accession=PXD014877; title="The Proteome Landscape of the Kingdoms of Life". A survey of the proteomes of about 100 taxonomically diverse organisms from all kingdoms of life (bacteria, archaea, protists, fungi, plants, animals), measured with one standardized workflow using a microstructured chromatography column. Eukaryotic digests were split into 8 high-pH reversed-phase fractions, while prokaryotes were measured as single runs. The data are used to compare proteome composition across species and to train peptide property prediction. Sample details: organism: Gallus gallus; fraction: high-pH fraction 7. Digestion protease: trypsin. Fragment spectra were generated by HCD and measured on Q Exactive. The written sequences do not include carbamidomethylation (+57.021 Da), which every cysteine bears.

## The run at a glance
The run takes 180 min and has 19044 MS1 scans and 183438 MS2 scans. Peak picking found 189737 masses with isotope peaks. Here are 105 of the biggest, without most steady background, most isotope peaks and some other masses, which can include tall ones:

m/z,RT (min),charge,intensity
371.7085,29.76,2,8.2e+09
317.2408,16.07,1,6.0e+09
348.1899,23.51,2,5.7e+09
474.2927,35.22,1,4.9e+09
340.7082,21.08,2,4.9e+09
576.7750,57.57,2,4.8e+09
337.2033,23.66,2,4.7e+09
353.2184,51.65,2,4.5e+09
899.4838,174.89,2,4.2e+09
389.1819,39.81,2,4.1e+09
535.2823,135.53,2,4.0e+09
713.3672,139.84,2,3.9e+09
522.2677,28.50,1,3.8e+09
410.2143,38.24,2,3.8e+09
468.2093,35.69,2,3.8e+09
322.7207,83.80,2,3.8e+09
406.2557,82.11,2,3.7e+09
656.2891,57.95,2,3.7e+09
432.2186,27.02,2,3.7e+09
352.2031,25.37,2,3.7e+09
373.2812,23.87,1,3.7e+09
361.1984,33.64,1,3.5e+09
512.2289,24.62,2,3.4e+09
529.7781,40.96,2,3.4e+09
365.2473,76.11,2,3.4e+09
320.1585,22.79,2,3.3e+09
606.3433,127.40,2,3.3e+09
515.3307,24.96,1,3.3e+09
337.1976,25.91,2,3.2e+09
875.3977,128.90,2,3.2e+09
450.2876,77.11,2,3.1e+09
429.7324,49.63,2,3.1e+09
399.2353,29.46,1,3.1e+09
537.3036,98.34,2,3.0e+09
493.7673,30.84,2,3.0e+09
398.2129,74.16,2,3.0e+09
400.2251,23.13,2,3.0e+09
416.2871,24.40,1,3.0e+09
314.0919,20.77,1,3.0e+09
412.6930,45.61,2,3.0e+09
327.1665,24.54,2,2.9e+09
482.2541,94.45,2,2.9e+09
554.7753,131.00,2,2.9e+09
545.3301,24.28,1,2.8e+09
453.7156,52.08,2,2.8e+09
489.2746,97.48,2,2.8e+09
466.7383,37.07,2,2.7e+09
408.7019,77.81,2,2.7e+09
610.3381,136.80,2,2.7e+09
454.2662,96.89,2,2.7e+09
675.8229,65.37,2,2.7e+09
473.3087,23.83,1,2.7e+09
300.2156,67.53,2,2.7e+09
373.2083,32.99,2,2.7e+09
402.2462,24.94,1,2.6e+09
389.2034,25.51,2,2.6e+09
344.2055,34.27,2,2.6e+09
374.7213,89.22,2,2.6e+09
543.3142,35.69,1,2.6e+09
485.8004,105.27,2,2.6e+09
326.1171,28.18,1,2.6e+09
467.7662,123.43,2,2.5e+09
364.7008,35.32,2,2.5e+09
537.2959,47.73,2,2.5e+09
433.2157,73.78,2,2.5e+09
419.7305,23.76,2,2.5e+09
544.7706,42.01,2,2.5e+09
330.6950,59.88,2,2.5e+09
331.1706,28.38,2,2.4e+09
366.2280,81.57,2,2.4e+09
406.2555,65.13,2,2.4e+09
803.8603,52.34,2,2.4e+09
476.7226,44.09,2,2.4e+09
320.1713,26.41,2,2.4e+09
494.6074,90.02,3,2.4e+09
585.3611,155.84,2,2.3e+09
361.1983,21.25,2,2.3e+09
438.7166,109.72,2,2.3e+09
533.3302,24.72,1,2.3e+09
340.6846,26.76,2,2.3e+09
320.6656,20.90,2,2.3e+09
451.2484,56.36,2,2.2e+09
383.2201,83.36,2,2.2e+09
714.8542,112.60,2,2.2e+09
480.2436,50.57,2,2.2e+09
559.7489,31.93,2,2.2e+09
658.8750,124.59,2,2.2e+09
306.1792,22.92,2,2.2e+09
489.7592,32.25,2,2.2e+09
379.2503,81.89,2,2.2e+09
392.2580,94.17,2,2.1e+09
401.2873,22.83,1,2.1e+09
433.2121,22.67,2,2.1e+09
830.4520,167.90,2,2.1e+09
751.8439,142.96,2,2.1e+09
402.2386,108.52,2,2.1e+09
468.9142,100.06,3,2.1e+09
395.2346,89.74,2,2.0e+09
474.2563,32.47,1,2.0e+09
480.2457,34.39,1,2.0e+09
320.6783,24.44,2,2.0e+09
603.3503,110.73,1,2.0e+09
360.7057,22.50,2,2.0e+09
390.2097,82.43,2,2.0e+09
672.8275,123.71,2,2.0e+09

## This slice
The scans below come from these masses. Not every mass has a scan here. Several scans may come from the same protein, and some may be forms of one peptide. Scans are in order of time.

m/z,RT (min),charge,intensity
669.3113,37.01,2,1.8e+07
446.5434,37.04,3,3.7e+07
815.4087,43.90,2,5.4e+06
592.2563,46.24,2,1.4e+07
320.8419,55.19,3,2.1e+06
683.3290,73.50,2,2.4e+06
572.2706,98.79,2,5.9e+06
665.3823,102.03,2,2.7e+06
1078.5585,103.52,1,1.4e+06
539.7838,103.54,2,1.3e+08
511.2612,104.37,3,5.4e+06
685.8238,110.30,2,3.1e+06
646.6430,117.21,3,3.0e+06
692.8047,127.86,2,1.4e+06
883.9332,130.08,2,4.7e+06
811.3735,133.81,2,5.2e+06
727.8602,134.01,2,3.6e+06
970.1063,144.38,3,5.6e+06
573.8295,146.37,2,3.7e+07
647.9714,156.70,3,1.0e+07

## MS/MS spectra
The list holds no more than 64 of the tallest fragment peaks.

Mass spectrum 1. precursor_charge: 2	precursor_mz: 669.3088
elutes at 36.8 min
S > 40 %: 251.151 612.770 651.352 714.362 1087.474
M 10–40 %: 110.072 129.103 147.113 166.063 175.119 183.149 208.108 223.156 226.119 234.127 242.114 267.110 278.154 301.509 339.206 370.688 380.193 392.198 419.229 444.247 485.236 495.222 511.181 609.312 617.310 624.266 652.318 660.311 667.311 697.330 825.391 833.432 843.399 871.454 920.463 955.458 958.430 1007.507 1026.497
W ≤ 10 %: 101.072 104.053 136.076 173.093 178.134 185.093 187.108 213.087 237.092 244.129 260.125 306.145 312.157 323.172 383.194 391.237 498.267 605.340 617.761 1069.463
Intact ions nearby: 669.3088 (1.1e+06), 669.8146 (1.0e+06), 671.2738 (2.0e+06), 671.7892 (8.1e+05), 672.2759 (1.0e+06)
ID: LHEDEPPQNMK
How sure: 0.99
From: Eukaryotic translation initiation factor 2A (EIF2A, Q5ZKC1)
Peak annotations: b2 at 251.151, y6 at 714.362, y9 at 1087.474, y10²⁺ at 612.770, imm H at 110.072, b3 at 380.193, y8 at 958.430, a2 at 223.156, b5 at 624.266, y1 at 147.113, y1-H2O at 129.103, int PQ at 226.119, b4 at 495.222, int HE at 267.110, y3 at 392.198, y7-H2O at 825.391, y5 at 617.310, prec-H2O²⁺ at 660.311, y6-NH3 at 697.330, int HEDE at 511.181, y7 at 843.399, y2 at 278.154, imm Q at 101.072, y9-H2O at 1069.463, imm M at 104.053, int PPQ at 323.172

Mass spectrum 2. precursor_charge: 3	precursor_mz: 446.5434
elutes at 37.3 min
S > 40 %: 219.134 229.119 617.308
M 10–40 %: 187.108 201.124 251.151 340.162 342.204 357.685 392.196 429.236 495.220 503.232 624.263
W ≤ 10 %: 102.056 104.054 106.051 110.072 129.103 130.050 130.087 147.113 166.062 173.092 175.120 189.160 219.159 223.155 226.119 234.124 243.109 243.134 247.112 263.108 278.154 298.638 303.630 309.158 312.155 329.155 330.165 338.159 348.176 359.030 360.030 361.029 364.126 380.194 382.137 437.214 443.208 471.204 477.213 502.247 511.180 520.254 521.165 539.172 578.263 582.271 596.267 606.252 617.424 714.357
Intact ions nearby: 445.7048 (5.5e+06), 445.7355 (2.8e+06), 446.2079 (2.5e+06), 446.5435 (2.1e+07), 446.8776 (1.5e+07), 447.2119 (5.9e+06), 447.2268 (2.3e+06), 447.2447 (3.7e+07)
Same neutral mass as scan 1, in a different charge state. Recurring here: scan 1's b3, b4, b5, y1, y2, y3, y5 and y6.
ID: LHEDEPPQNMK
How sure: 0.99
From: Eukaryotic translation initiation factor 2A (EIF2A, Q5ZKC1)
Peak annotations: y5 at 617.308, b5 at 624.263, b2 at 251.151, b4 at 495.220, y3 at 392.196, y4-NH3 at 503.232, int PQN at 340.162, y6²⁺ at 357.685, imm H at 110.072, y1 at 147.113, imm E at 102.056, a5 at 596.267, b5-H2O at 606.252, y4 at 520.254, y6 at 714.357, y1-H2O at 129.103, b3 at 380.194, int HEDE at 511.180, y4-H2O at 502.247, y1-NH3 at 130.087, int HED at 382.137, y5²⁺ at 309.158, b4-H2O at 477.213, a2 at 223.155, y8-NH3²⁺ at 471.204, imm M at 104.054, int HED-H2O at 364.126, y2 at 278.154, b5-H2O²⁺ at 303.630, int PPQN at 437.214

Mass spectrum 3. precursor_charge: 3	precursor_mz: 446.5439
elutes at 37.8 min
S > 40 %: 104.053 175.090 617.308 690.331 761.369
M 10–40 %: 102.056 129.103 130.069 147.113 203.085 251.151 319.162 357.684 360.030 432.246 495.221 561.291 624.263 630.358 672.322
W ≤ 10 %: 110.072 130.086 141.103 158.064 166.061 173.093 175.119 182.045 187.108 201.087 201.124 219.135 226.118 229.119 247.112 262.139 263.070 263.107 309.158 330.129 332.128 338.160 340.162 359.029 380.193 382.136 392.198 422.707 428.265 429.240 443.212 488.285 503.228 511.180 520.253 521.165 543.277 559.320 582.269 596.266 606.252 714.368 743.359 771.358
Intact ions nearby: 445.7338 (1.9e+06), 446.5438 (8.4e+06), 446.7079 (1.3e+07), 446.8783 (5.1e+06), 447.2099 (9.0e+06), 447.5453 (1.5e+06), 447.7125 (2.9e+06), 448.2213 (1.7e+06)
The same precursor as scan 2. The peaks in common include scan 2's b5, y1, y3, y4, y5, y5²⁺, y6 and y6²⁺.
ID: LHEDEPPQNMK
How sure: 0.99
From: Eukaryotic translation initiation factor 2A (EIF2A, Q5ZKC1)
Peak annotations: imm M at 104.053, y5 at 617.308, b5 at 624.263, b2 at 251.151, y1 at 147.113, b4 at 495.221, y1-H2O at 129.103, y6²⁺ at 357.684, imm E at 102.056, y1-NH3 at 130.086, b5-H2O at 606.252, y3 at 392.198, imm H at 110.072, y4-NH3 at 503.228, a5 at 596.266, y6 at 714.368, int PQN at 340.162, b3 at 380.193, y4 at 520.253, y5²⁺ at 309.158, int HEDE at 511.180, int HED at 382.136

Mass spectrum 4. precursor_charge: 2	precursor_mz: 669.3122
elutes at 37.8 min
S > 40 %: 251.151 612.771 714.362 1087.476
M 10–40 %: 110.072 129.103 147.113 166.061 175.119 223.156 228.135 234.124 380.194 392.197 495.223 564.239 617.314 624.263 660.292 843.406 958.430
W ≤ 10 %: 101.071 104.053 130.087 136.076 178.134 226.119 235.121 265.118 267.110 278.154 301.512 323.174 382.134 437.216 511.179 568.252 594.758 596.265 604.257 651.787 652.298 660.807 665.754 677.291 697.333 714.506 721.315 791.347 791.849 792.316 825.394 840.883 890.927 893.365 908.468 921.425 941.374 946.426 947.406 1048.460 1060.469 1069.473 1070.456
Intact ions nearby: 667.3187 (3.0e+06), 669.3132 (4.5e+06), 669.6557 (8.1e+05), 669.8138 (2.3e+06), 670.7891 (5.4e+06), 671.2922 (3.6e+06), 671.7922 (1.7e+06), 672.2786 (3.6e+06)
Same neutral mass as scan 3, in a different charge state and at about the same time. The peaks in common include scan 3's b2, b3, b4, b5, y1, y3, y5 and y6.
ID: LHEDEPPQNMK
How sure: 0.99
From: Eukaryotic translation initiation factor 2A (EIF2A, Q5ZKC1)
Peak annotations: b2 at 251.151, y6 at 714.362, y9 at 1087.476, y10²⁺ at 612.771, imm H at 110.072, y8 at 958.430, b3 at 380.194, a2 at 223.156, b5 at 624.263, y1 at 147.113, y3 at 392.197, y7 at 843.406, y5 at 617.314, y1-H2O at 129.103, b4 at 495.223, int HE at 267.110, y9-H2O at 1069.473, y2 at 278.154, int HEDE at 511.179, y6-NH3 at 697.333, y7-H2O at 825.394, int PPQN at 437.216, y1-NH3 at 130.087, b10²⁺ at 596.265, b6 at 721.315, int HED at 382.134, y9-NH3 at 1070.456, imm Q at 101.071, b8 at 946.426, b9 at 1060.469, int PPQ at 323.174, int PPQNM at 568.252, imm M at 104.053, y10-NH3²⁺ at 604.257, int PQ at 226.119

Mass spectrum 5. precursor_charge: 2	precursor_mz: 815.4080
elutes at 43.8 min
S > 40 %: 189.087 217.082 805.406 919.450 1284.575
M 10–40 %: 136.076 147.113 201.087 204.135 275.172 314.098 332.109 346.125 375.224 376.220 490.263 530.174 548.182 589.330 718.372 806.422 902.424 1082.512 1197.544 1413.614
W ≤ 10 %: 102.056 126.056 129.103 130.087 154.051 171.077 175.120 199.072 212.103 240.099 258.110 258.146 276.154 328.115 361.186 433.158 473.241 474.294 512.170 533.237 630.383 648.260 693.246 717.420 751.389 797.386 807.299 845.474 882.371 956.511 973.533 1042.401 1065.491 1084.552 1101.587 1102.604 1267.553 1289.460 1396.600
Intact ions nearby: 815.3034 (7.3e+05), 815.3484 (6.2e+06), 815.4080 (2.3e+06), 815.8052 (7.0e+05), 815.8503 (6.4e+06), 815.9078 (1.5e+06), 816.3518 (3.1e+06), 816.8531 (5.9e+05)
ID: EAAEQQQQSGVVVEK
How sure: 0.90
From: TNFAIP3-interacting protein 1 (TNIP1, A0A8V0YW09)
Peak annotations: b2 at 201.087, y1 at 147.113, y3 at 375.224, y2 at 276.154, a1 at 102.056, y7 at 717.420, y10 at 1101.587, y9 at 973.533, y4 at 474.294, y1-H2O at 129.103, y8 at 845.474, y6 at 630.383, y9-NH3 at 956.511, y2-H2O at 258.146, y1-NH3 at 130.087
Another precursor seems to contribute: SEESDYNSEVNTAGK/2 at m/z 815.35, with y2 at 204.135, b2 at 217.082, y3 at 275.172, b3 at 346.125, y4 at 376.220, b4 at 433.158, y5 at 490.263, b5 at 548.182, y6 at 589.330, y7 at 718.372, y8 at 805.406, y9 at 919.450, y10 at 1082.512, y11 at 1197.544, y12 at 1284.575, y13 at 1413.614

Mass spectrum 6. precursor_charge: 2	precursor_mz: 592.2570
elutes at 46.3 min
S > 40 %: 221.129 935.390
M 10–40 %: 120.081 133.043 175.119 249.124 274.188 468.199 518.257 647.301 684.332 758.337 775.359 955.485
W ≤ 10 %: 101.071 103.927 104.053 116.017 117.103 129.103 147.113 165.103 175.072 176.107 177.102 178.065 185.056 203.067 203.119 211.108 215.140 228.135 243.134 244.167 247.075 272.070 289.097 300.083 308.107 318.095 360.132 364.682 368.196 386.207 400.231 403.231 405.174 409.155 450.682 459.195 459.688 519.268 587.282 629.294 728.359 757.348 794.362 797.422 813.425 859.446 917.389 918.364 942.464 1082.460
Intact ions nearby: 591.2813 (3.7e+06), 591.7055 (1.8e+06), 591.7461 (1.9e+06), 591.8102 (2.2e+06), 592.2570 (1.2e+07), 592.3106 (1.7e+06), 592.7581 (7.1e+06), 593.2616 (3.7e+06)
ID: TFCQEDEVR
How sure: 0.99
From: IKAROS family zinc finger 2 (IKZF2, A0A8V0YCB5)
Peak annotations: a2 at 221.129, y7 at 935.390, y6 at 775.359, y5 at 647.301, imm C(cam) at 133.043, b2 at 249.124, imm F at 120.081, y2 at 274.188, y7²⁺ at 468.199, y1 at 175.119, y4 at 518.257, y6-NH3 at 758.337, y3 at 403.231, y7-NH3 at 918.364, int CQ at 289.097, y7-NH3²⁺ at 459.688, imm Q at 101.071, y7-H2O²⁺ at 459.195, y6-H2O at 757.348, b3 at 409.155, int FC at 308.107, y8 at 1082.460, y5-H2O at 629.294, y7-H2O at 917.389, y3-NH3 at 386.207
Another precursor seems to contribute: VQGTIPPGEER/2 at m/z 591.81, with b2 at 228.135, y5 at 587.282, y6 at 684.332, y7 at 797.422, y9 at 955.485

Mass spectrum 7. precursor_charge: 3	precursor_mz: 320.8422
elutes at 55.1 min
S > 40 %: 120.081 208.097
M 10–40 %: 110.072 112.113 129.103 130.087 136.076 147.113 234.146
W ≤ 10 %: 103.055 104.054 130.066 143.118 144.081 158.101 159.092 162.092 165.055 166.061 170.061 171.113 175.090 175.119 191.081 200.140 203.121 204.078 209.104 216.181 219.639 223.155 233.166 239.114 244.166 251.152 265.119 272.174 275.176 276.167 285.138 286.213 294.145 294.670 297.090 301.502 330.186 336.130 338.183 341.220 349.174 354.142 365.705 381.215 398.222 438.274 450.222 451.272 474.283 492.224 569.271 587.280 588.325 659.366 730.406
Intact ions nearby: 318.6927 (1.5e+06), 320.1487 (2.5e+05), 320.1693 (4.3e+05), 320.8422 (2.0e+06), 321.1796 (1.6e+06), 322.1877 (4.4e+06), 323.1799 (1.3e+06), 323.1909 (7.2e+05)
ID: IFLHTN[+0.9840]SK
How sure: 0.98
From: Sorting nexin 11 (SNX11, A0A8V0ZD77)
Peak annotations: imm F at 120.081, y1 at 147.113, y1-H2O at 129.103, imm H at 110.072, y2 at 234.146, y1-NH3 at 130.087, a2 at 233.166, y5 at 587.280, y5²⁺ at 294.145, int HTN[+0.9840] at 354.142, y4 at 450.222, y3 at 349.174, y3²⁺ at 175.090, y5-H2O at 569.271, int FLH at 398.222, y5-H2O²⁺ at 285.138, int HTN[+0.9840]-H2O at 336.130

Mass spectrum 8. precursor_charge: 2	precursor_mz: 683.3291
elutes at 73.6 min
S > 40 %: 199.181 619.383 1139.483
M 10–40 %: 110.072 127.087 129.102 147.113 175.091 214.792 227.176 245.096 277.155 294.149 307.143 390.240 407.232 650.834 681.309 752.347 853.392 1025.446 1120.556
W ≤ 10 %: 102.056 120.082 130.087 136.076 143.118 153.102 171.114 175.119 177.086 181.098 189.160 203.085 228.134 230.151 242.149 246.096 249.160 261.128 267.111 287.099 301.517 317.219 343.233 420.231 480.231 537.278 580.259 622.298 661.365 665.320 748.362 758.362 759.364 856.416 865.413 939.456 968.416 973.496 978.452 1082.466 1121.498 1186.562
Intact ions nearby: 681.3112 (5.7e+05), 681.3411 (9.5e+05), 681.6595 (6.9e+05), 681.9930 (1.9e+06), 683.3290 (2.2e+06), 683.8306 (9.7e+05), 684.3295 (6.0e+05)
ID: unidentified

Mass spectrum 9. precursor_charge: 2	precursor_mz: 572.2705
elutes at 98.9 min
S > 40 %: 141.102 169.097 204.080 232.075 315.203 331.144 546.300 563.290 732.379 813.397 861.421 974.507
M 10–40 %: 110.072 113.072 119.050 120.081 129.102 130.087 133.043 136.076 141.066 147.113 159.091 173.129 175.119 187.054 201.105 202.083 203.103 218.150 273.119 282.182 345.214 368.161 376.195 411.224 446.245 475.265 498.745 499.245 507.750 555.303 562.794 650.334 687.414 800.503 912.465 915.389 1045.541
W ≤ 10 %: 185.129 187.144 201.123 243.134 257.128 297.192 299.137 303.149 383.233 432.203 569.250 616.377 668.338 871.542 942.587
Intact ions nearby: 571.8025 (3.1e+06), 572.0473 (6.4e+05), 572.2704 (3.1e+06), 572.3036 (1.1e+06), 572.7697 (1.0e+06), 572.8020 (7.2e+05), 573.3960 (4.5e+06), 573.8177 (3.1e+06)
ID: CAVYGFMPAK
How sure: 0.99
From: Eukaryotic translation initiation factor 2A (EIF2A, Q5ZKC1)
Peak annotations: y3 at 315.203, a2 at 204.080, b2 at 232.075, y7 at 813.397, b3 at 331.144, imm F at 120.081, y6 at 650.334, y8 at 912.465, imm Y at 136.076, y1 at 147.113, a1 at 133.043, y1-H2O at 129.102, y4 at 446.245, y1-NH3 at 130.087, y2 at 218.150, int YGF at 368.161, a3 at 303.149, y3-H2O at 297.192, y2-NH3 at 201.123

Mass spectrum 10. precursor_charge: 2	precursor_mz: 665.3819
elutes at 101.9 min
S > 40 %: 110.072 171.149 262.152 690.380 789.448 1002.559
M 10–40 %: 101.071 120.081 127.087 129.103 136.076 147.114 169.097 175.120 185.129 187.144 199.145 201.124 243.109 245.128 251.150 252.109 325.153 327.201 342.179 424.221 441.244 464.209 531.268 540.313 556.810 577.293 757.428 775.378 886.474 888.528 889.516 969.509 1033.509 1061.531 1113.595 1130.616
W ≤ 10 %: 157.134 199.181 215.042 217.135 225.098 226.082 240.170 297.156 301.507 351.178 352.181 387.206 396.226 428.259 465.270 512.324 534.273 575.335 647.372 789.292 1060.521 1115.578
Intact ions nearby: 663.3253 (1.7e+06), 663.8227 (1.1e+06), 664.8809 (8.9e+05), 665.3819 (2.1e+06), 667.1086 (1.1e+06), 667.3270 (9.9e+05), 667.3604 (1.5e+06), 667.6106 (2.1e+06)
ID: VVQNVVLLSDSR isolated at M+1
How sure: 0.99
From: Sorting nexin 11 (SNX11, A0A8V0ZD77)
Peak annotations: y7 at 789.448, y6 at 690.380, y9 at 1002.559, y2 at 262.152, a2 at 171.149, y5 at 577.293, imm Q at 101.071, b2 at 199.145, y10 at 1130.616, y8 at 888.528, b4 at 441.244, int QN at 243.109, y4 at 464.209, y1 at 175.120, int VQN at 342.179, b3 at 327.201, b5 at 540.313, y10-NH3 at 1113.595, b4-NH3 at 424.221, y2-NH3 at 245.128, y10-H2O²⁺ at 556.810, int LS at 201.124

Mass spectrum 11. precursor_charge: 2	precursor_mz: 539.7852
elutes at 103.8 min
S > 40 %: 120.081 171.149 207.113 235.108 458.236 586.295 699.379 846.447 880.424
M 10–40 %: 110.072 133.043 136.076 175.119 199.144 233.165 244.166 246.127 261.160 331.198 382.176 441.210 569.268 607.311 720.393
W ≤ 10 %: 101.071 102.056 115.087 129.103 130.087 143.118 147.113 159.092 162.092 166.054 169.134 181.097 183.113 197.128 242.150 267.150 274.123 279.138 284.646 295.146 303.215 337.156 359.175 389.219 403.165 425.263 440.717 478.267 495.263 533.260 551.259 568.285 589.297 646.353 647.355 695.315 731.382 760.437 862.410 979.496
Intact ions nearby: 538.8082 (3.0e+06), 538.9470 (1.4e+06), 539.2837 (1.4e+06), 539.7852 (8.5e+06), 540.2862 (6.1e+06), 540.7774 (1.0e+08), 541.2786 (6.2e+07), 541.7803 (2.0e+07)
ID: VVCLEFSPK
How sure: 0.99
From: Eukaryotic translation initiation factor 2A (EIF2A, Q5ZKC1)
Peak annotations: imm F at 120.081, a2 at 171.149, y7 at 880.424, y2 at 244.166, y6 at 720.393, b2 at 199.144, imm C(cam) at 133.043, y5 at 607.311, y3 at 331.198, int CLE at 403.165, y8 at 979.496, y4 at 478.267, y1-H2O at 129.103, y1 at 147.113, y7²⁺ at 440.717, b3 at 359.175, y7-H2O at 862.410, y1-NH3 at 130.087, y5-H2O at 589.297, imm E at 102.056

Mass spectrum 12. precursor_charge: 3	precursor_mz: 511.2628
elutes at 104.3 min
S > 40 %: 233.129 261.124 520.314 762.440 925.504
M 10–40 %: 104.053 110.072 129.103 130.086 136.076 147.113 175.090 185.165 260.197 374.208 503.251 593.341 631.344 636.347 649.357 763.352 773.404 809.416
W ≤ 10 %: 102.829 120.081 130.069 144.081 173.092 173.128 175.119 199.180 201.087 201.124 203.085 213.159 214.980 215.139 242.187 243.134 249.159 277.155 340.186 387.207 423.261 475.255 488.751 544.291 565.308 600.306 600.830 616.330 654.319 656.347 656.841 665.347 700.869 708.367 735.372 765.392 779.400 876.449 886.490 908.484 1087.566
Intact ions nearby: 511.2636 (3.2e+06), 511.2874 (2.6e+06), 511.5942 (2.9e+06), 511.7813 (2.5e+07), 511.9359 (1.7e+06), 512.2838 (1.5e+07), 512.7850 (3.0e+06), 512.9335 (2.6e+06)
ID: MAELSNLHAYNLR
How sure: 0.98
From: Hemoglobin subunit alpha-D (HBAD, P02001) (or a close relative)
Peak annotations: imm Y at 136.076, imm M at 104.053, y6 at 773.404, a2 at 175.090, imm H at 110.072, y5 at 636.347, b2 at 203.085, y1 at 175.119, y9²⁺ at 544.291, y12²⁺ at 700.869, y4 at 565.308, y6²⁺ at 387.207, y9 at 1087.566, y7 at 886.490, y11²⁺ at 665.347, y10²⁺ at 600.830, y11-NH3²⁺ at 656.841, y11-H2O²⁺ at 656.347

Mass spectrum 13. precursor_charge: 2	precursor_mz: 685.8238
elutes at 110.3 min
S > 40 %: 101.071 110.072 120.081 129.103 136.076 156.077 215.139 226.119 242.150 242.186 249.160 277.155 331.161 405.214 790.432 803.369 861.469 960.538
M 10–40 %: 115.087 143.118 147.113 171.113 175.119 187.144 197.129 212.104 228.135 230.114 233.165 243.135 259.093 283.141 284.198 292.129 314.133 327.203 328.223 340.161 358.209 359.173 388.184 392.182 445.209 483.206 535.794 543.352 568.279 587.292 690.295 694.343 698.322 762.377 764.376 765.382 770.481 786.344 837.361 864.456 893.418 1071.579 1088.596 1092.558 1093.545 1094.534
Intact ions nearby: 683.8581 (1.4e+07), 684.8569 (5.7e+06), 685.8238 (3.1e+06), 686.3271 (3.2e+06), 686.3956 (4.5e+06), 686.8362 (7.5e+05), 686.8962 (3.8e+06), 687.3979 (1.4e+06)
ID: LYQYPNFGGPQS
How sure: 0.99
From: Eukaryotic translation initiation factor 2A (EIF2A, Q5ZKC1)
Peak annotations: imm Q at 101.071, a2 at 249.160, imm Y at 136.076, b3 at 405.214, imm F at 120.081, y8 at 803.369, b2 at 277.155, y3 at 331.161, y3-NH3 at 314.133, int GGP at 212.104, int PNF at 359.173, int GGPQ at 340.161, y5 at 445.209, b4 at 568.279, y8-NH3 at 786.344, y4 at 388.184, int GPQ at 283.141

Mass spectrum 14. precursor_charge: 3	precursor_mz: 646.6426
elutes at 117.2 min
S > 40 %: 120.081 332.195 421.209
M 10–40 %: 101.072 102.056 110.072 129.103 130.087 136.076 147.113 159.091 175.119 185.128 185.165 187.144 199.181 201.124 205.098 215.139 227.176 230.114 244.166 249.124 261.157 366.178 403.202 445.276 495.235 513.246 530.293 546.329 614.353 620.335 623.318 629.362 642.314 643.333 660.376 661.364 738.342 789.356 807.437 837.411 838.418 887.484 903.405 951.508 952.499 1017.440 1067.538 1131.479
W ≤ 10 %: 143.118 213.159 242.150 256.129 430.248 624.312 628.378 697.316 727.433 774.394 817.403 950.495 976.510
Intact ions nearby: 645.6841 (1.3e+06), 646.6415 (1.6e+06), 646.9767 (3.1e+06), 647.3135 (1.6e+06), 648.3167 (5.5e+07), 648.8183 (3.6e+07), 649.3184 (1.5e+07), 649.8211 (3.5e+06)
ID: EVHFFENNNFNTIANK
How sure: 0.99
From: Eukaryotic translation initiation factor 2A (EIF2A, Q5ZKC1)
Peak annotations: imm F at 120.081, y3 at 332.195, y1-H2O at 129.103, y6 at 660.376, imm H at 110.072, y2 at 261.157, y1 at 147.113, b5-H2O at 642.314, y7 at 807.437, y5 at 546.329, b3 at 366.178, a2 at 201.124, int TI-CO at 187.144, int TI at 215.139, y1-NH3 at 130.087, y6-NH3 at 643.333, b4 at 513.246, y4 at 445.276, b4-H2O at 495.235, b6 at 789.356, int IA at 185.128, b7 at 903.405, a1 at 102.056, b8 at 1017.440, b9 at 1131.479

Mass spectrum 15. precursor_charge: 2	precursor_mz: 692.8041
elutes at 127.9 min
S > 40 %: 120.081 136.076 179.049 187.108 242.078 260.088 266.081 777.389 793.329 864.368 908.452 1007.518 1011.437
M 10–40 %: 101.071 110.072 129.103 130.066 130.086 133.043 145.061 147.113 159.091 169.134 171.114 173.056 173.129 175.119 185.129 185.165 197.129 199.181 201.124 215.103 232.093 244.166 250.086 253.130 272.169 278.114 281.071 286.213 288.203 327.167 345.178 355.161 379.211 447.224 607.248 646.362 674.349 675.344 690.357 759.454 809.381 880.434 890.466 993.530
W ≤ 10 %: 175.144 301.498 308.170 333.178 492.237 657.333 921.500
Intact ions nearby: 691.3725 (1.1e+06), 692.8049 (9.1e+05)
ID: DGSLFAWCNGEK isolated at M+1
How sure: 0.99
From: Eukaryotic translation initiation factor 2A (EIF2A, Q5ZKC1)
Peak annotations: y7 at 864.368, y8 at 1011.437, y6 at 793.329, b3 at 260.088, imm F at 120.081, b3-H2O at 242.078, y5 at 607.248, b4-H2O at 355.161, y1 at 147.113, imm W at 159.091, y1-H2O at 129.103, b2 at 173.056, y4 at 447.224, y1-NH3 at 130.086, imm C(cam) at 133.043, a2 at 145.061, a3 at 232.093, y3 at 333.178

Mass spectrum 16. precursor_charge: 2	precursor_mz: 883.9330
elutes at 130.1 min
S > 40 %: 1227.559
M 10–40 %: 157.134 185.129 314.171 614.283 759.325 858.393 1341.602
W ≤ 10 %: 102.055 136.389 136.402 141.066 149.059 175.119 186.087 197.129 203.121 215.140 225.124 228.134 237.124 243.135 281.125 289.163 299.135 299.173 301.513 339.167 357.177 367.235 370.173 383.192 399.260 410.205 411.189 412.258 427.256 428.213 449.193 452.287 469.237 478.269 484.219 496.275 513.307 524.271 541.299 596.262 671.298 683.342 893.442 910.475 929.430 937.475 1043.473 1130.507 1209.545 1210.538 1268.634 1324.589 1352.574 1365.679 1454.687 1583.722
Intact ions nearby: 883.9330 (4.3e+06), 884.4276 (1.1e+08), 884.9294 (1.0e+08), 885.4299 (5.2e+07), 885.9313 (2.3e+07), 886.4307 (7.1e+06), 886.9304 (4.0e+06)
ID: MVNGPPSFTESAVFQR
How sure: 0.35
From: Eukaryotic translation initiation factor 2A (EIF2A, Q5ZKC1), if the peptide is right
Peak annotations: y12²⁺ at 683.342, y1 at 175.119, y11 at 1268.634, y8²⁺ at 469.237, y12 at 1365.679, a2 at 203.121, imm E at 102.055, y8 at 937.475

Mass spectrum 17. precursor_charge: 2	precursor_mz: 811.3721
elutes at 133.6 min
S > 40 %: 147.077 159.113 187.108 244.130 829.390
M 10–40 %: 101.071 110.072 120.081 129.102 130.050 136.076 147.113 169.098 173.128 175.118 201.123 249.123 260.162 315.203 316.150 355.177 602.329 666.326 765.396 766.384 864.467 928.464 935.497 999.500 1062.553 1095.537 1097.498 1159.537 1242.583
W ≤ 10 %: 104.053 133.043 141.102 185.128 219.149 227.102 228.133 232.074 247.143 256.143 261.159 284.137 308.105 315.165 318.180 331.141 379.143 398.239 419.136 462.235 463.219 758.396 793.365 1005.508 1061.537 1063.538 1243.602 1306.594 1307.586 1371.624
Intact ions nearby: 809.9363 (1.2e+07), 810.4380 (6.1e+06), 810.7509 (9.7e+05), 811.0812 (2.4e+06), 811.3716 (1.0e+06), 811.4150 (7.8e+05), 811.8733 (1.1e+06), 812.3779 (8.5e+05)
ID: SVEFCAVYGFM[+15.9949]PAK
How sure: 0.99
From: Eukaryotic translation initiation factor 2A (EIF2A, Q5ZKC1)
Peak annotations: a2 at 159.113, b2 at 187.108, y7 at 829.390, b3 at 316.150, y3 at 315.203, imm F at 120.081, y7-CH4SO at 765.396, y9 at 999.500, y6 at 666.326, y10 at 1159.537, y9-CH4SO at 935.497, y8 at 928.464, y10-CH4SO at 1095.537, imm Y at 136.076, y1 at 147.113, b2-H2O at 169.098, y8-CH4SO at 864.467, y6-CH4SO at 602.329, y1-H2O at 129.102, y2-NH3 at 201.123, int FC at 308.105, y11+i at 1307.586, y4-CH4SO at 398.239, imm C(cam) at 133.043, y4 at 462.235, int FCA at 379.143, b4 at 463.219, y11 at 1306.594, int CAV at 331.141, int CA at 232.074, b7 at 793.365, imm M at 104.053

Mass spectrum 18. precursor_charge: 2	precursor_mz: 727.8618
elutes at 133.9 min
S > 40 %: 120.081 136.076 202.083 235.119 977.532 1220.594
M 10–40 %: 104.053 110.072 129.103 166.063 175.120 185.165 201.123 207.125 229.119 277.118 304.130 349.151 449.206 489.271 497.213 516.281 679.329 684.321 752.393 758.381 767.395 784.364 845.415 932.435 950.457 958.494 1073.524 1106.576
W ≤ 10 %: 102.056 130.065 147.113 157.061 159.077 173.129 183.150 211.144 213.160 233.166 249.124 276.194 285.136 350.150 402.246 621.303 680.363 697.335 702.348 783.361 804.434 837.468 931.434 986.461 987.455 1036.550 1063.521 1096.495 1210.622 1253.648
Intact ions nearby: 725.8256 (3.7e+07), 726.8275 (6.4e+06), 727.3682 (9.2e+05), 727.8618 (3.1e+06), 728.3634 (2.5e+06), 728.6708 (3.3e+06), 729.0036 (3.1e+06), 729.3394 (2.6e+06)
ID: PHFDLSPGSDQVR
How sure: 0.90
From: Hemoglobin subunit alpha-D (HBAD, P02001) (or a close relative)
Peak annotations: b2 at 235.119, imm F at 120.081, y11 at 1220.594, y7 at 758.381, y12²⁺ at 679.329, imm H at 110.072, y10 at 1073.524, y8 at 845.415, y9 at 958.494, y1 at 175.120, b4 at 497.213, a2 at 207.125, y3 at 402.246, b6 at 697.335

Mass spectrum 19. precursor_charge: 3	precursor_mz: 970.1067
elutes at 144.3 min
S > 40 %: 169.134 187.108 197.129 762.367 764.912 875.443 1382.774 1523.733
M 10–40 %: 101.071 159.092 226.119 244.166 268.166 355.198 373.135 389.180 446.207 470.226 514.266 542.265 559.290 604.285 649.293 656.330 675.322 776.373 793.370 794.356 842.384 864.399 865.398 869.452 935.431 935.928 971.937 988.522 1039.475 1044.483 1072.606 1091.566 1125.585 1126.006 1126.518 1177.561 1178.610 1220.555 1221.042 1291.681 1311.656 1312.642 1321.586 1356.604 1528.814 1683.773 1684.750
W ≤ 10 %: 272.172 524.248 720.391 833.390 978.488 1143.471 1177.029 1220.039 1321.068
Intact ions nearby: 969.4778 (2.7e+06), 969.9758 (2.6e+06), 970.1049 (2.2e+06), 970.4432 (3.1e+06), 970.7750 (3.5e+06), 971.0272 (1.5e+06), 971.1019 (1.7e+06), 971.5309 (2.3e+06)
ID: PVASDSTYFAWCPDGEHIVTATCAPR
How sure: 0.99
From: Eukaryotic translation initiation factor 2A (EIF2A, Q5ZKC1)
Peak annotations: a2 at 169.134, b2 at 197.129, y14²⁺ at 762.367, y14 at 1523.733, y8 at 875.443, b3 at 268.166, y7 at 776.373, y15²⁺ at 842.384, y16²⁺+i at 935.928, b5 at 470.226, y18²⁺ at 1044.483, y9 at 988.522, y24²⁺ at 1356.604, y16²⁺ at 935.431, imm W at 159.092, y12 at 1311.656, y10 at 1125.585, y6 at 675.322, b4 at 355.198, y12²⁺ at 656.330, y5 at 604.285, int PDGEHI at 649.293, b10 at 1039.475, y15 at 1683.773, y19²⁺ at 1126.006, y15-H2O²⁺ at 833.390, y2 at 272.172, y23²⁺ at 1321.068, y21²⁺ at 1220.039

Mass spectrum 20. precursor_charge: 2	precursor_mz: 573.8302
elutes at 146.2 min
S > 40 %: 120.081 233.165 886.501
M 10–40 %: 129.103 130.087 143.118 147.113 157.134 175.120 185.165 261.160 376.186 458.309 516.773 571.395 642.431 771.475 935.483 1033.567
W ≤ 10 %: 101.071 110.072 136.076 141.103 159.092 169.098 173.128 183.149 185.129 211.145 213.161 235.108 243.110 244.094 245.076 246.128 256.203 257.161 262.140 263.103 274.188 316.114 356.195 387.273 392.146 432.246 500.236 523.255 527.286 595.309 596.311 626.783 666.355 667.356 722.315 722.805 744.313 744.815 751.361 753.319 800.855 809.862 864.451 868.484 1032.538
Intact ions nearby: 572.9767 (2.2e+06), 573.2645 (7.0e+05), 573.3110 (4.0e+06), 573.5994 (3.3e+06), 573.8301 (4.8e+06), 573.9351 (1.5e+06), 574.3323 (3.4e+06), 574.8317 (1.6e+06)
ID: LFDEAIAIVR
How sure: 0.99
From: C19orf12 homolog (C19orf12, F1NQ90)
Peak annotations: y8 at 886.501, imm F at 120.081, a2 at 233.165, y6 at 642.431, y7 at 771.475, y5 at 571.395, y4 at 458.309, y9 at 1033.567, int IV-CO at 185.165, y1 at 175.120, b2 at 261.160, b3 at 376.186, int AI-CO at 157.134, int DEA at 316.114, int FD at 263.103, int DE at 245.076, y3 at 387.273, int FD-CO at 235.108, int IV at 213.161, y2 at 274.188, int FDE at 392.146, int AI at 185.129, y2-NH3 at 257.161, y8-H2O at 868.484

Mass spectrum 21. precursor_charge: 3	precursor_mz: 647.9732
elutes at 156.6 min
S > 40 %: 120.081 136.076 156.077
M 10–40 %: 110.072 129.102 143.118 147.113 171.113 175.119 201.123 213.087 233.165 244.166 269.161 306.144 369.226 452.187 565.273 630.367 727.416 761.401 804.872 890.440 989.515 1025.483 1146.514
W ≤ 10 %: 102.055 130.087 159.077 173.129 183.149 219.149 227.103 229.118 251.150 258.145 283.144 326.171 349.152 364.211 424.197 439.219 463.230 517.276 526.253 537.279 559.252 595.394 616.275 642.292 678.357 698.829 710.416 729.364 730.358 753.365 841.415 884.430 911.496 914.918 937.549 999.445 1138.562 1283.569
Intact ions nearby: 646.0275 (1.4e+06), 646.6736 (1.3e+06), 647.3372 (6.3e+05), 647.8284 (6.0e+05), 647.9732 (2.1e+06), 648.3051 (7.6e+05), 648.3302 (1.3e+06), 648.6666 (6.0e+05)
ID: LGYPDIHFDMNLSYEK
How sure: 0.99
From: IKAROS family zinc finger 2 (IKZF2, A0A8V0YCB5)
Peak annotations: imm Y at 136.076, imm F at 120.081, imm H at 110.072, y13²⁺ at 804.872, y9 at 1146.514, y1-H2O at 129.102, y1 at 147.113, int LS at 201.123, b2 at 171.113, a2 at 143.118, int PD at 213.087, y10²⁺ at 642.292, y10 at 1283.569, y1-NH3 at 130.087, y8 at 999.445, int PDI at 326.171, b8-H2O²⁺ at 463.230, int IH at 251.150, y4 at 526.253, y11²⁺ at 698.829, y6 at 753.365, int DI at 229.118, imm E at 102.055, y15²⁺ at 914.918, y7 at 884.430, int LS-CO at 173.129, y3 at 439.219, y2-H2O at 258.145

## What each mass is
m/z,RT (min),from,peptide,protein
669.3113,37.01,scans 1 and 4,LHEDEPPQNMK,EIF2A
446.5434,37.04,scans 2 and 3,LHEDEPPQNMK,EIF2A
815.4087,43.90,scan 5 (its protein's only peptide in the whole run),EAAEQQQQSGVVVEK,TNIP1 (rests on one peptide)
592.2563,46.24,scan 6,TFCQEDEVR,IKZF2
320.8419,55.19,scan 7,IFLHTN[+0.9840]SK,SNX11
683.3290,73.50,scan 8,not assigned,-
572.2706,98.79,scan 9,CAVYGFMPAK,EIF2A
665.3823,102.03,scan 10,VVQNVVLLSDSR isolated at M+1,SNX11
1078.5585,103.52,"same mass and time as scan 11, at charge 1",VVCLEFSPK,EIF2A
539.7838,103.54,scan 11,VVCLEFSPK,EIF2A
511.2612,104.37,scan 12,MAELSNLHAYNLR,HBAD (or a close relative)
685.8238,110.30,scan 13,LYQYPNFGGPQS,EIF2A
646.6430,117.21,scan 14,EVHFFENNNFNTIANK,EIF2A
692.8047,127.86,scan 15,DGSLFAWCNGEK isolated at M+1,EIF2A
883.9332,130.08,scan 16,MVNGPPSFTESAVFQR (only a guess),"EIF2A, if the peptide is right"
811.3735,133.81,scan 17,SVEFCAVYGFM[+15.9949]PAK,EIF2A
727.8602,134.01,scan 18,PHFDLSPGSDQVR,HBAD (or a close relative)
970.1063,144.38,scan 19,PVASDSTYFAWCPDGEHIVTATCAPR,EIF2A
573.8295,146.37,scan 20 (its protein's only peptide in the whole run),LFDEAIAIVR,C19orf12 (rests on one peptide)
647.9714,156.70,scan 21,LGYPDIHFDMNLSYEK,IKZF2

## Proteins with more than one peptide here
- Scans 1, 2, 3, 4, 9, 11, 13, 14, 15, 17 and 19: 8 peptides of Eukaryotic translation initiation factor 2A (EIF2A, Q5ZKC1). These scans cover residues 47-58, 78-86, 149-164, 200-211, 285-298, 355-380 and 461-471 of its 586 residues. Scan 16 may belong here too.
- Scans 6 and 21: 2 peptides of IKAROS family zinc finger 2 (IKZF2, A0A8V0YCB5). These scans cover residues 108-116 and 372-387 of its 606 residues.
- Scans 7 and 10: 2 peptides of Sorting nexin 11 (SNX11, A0A8V0ZD77). These scans cover residues 121-128 and 192-203 of its 308 residues.
- Scans 12 and 18: 2 peptides of Hemoglobin subunit alpha-D (HBAD, P02001). These scans cover residues 44-56 and 80-92 of its 141 residues.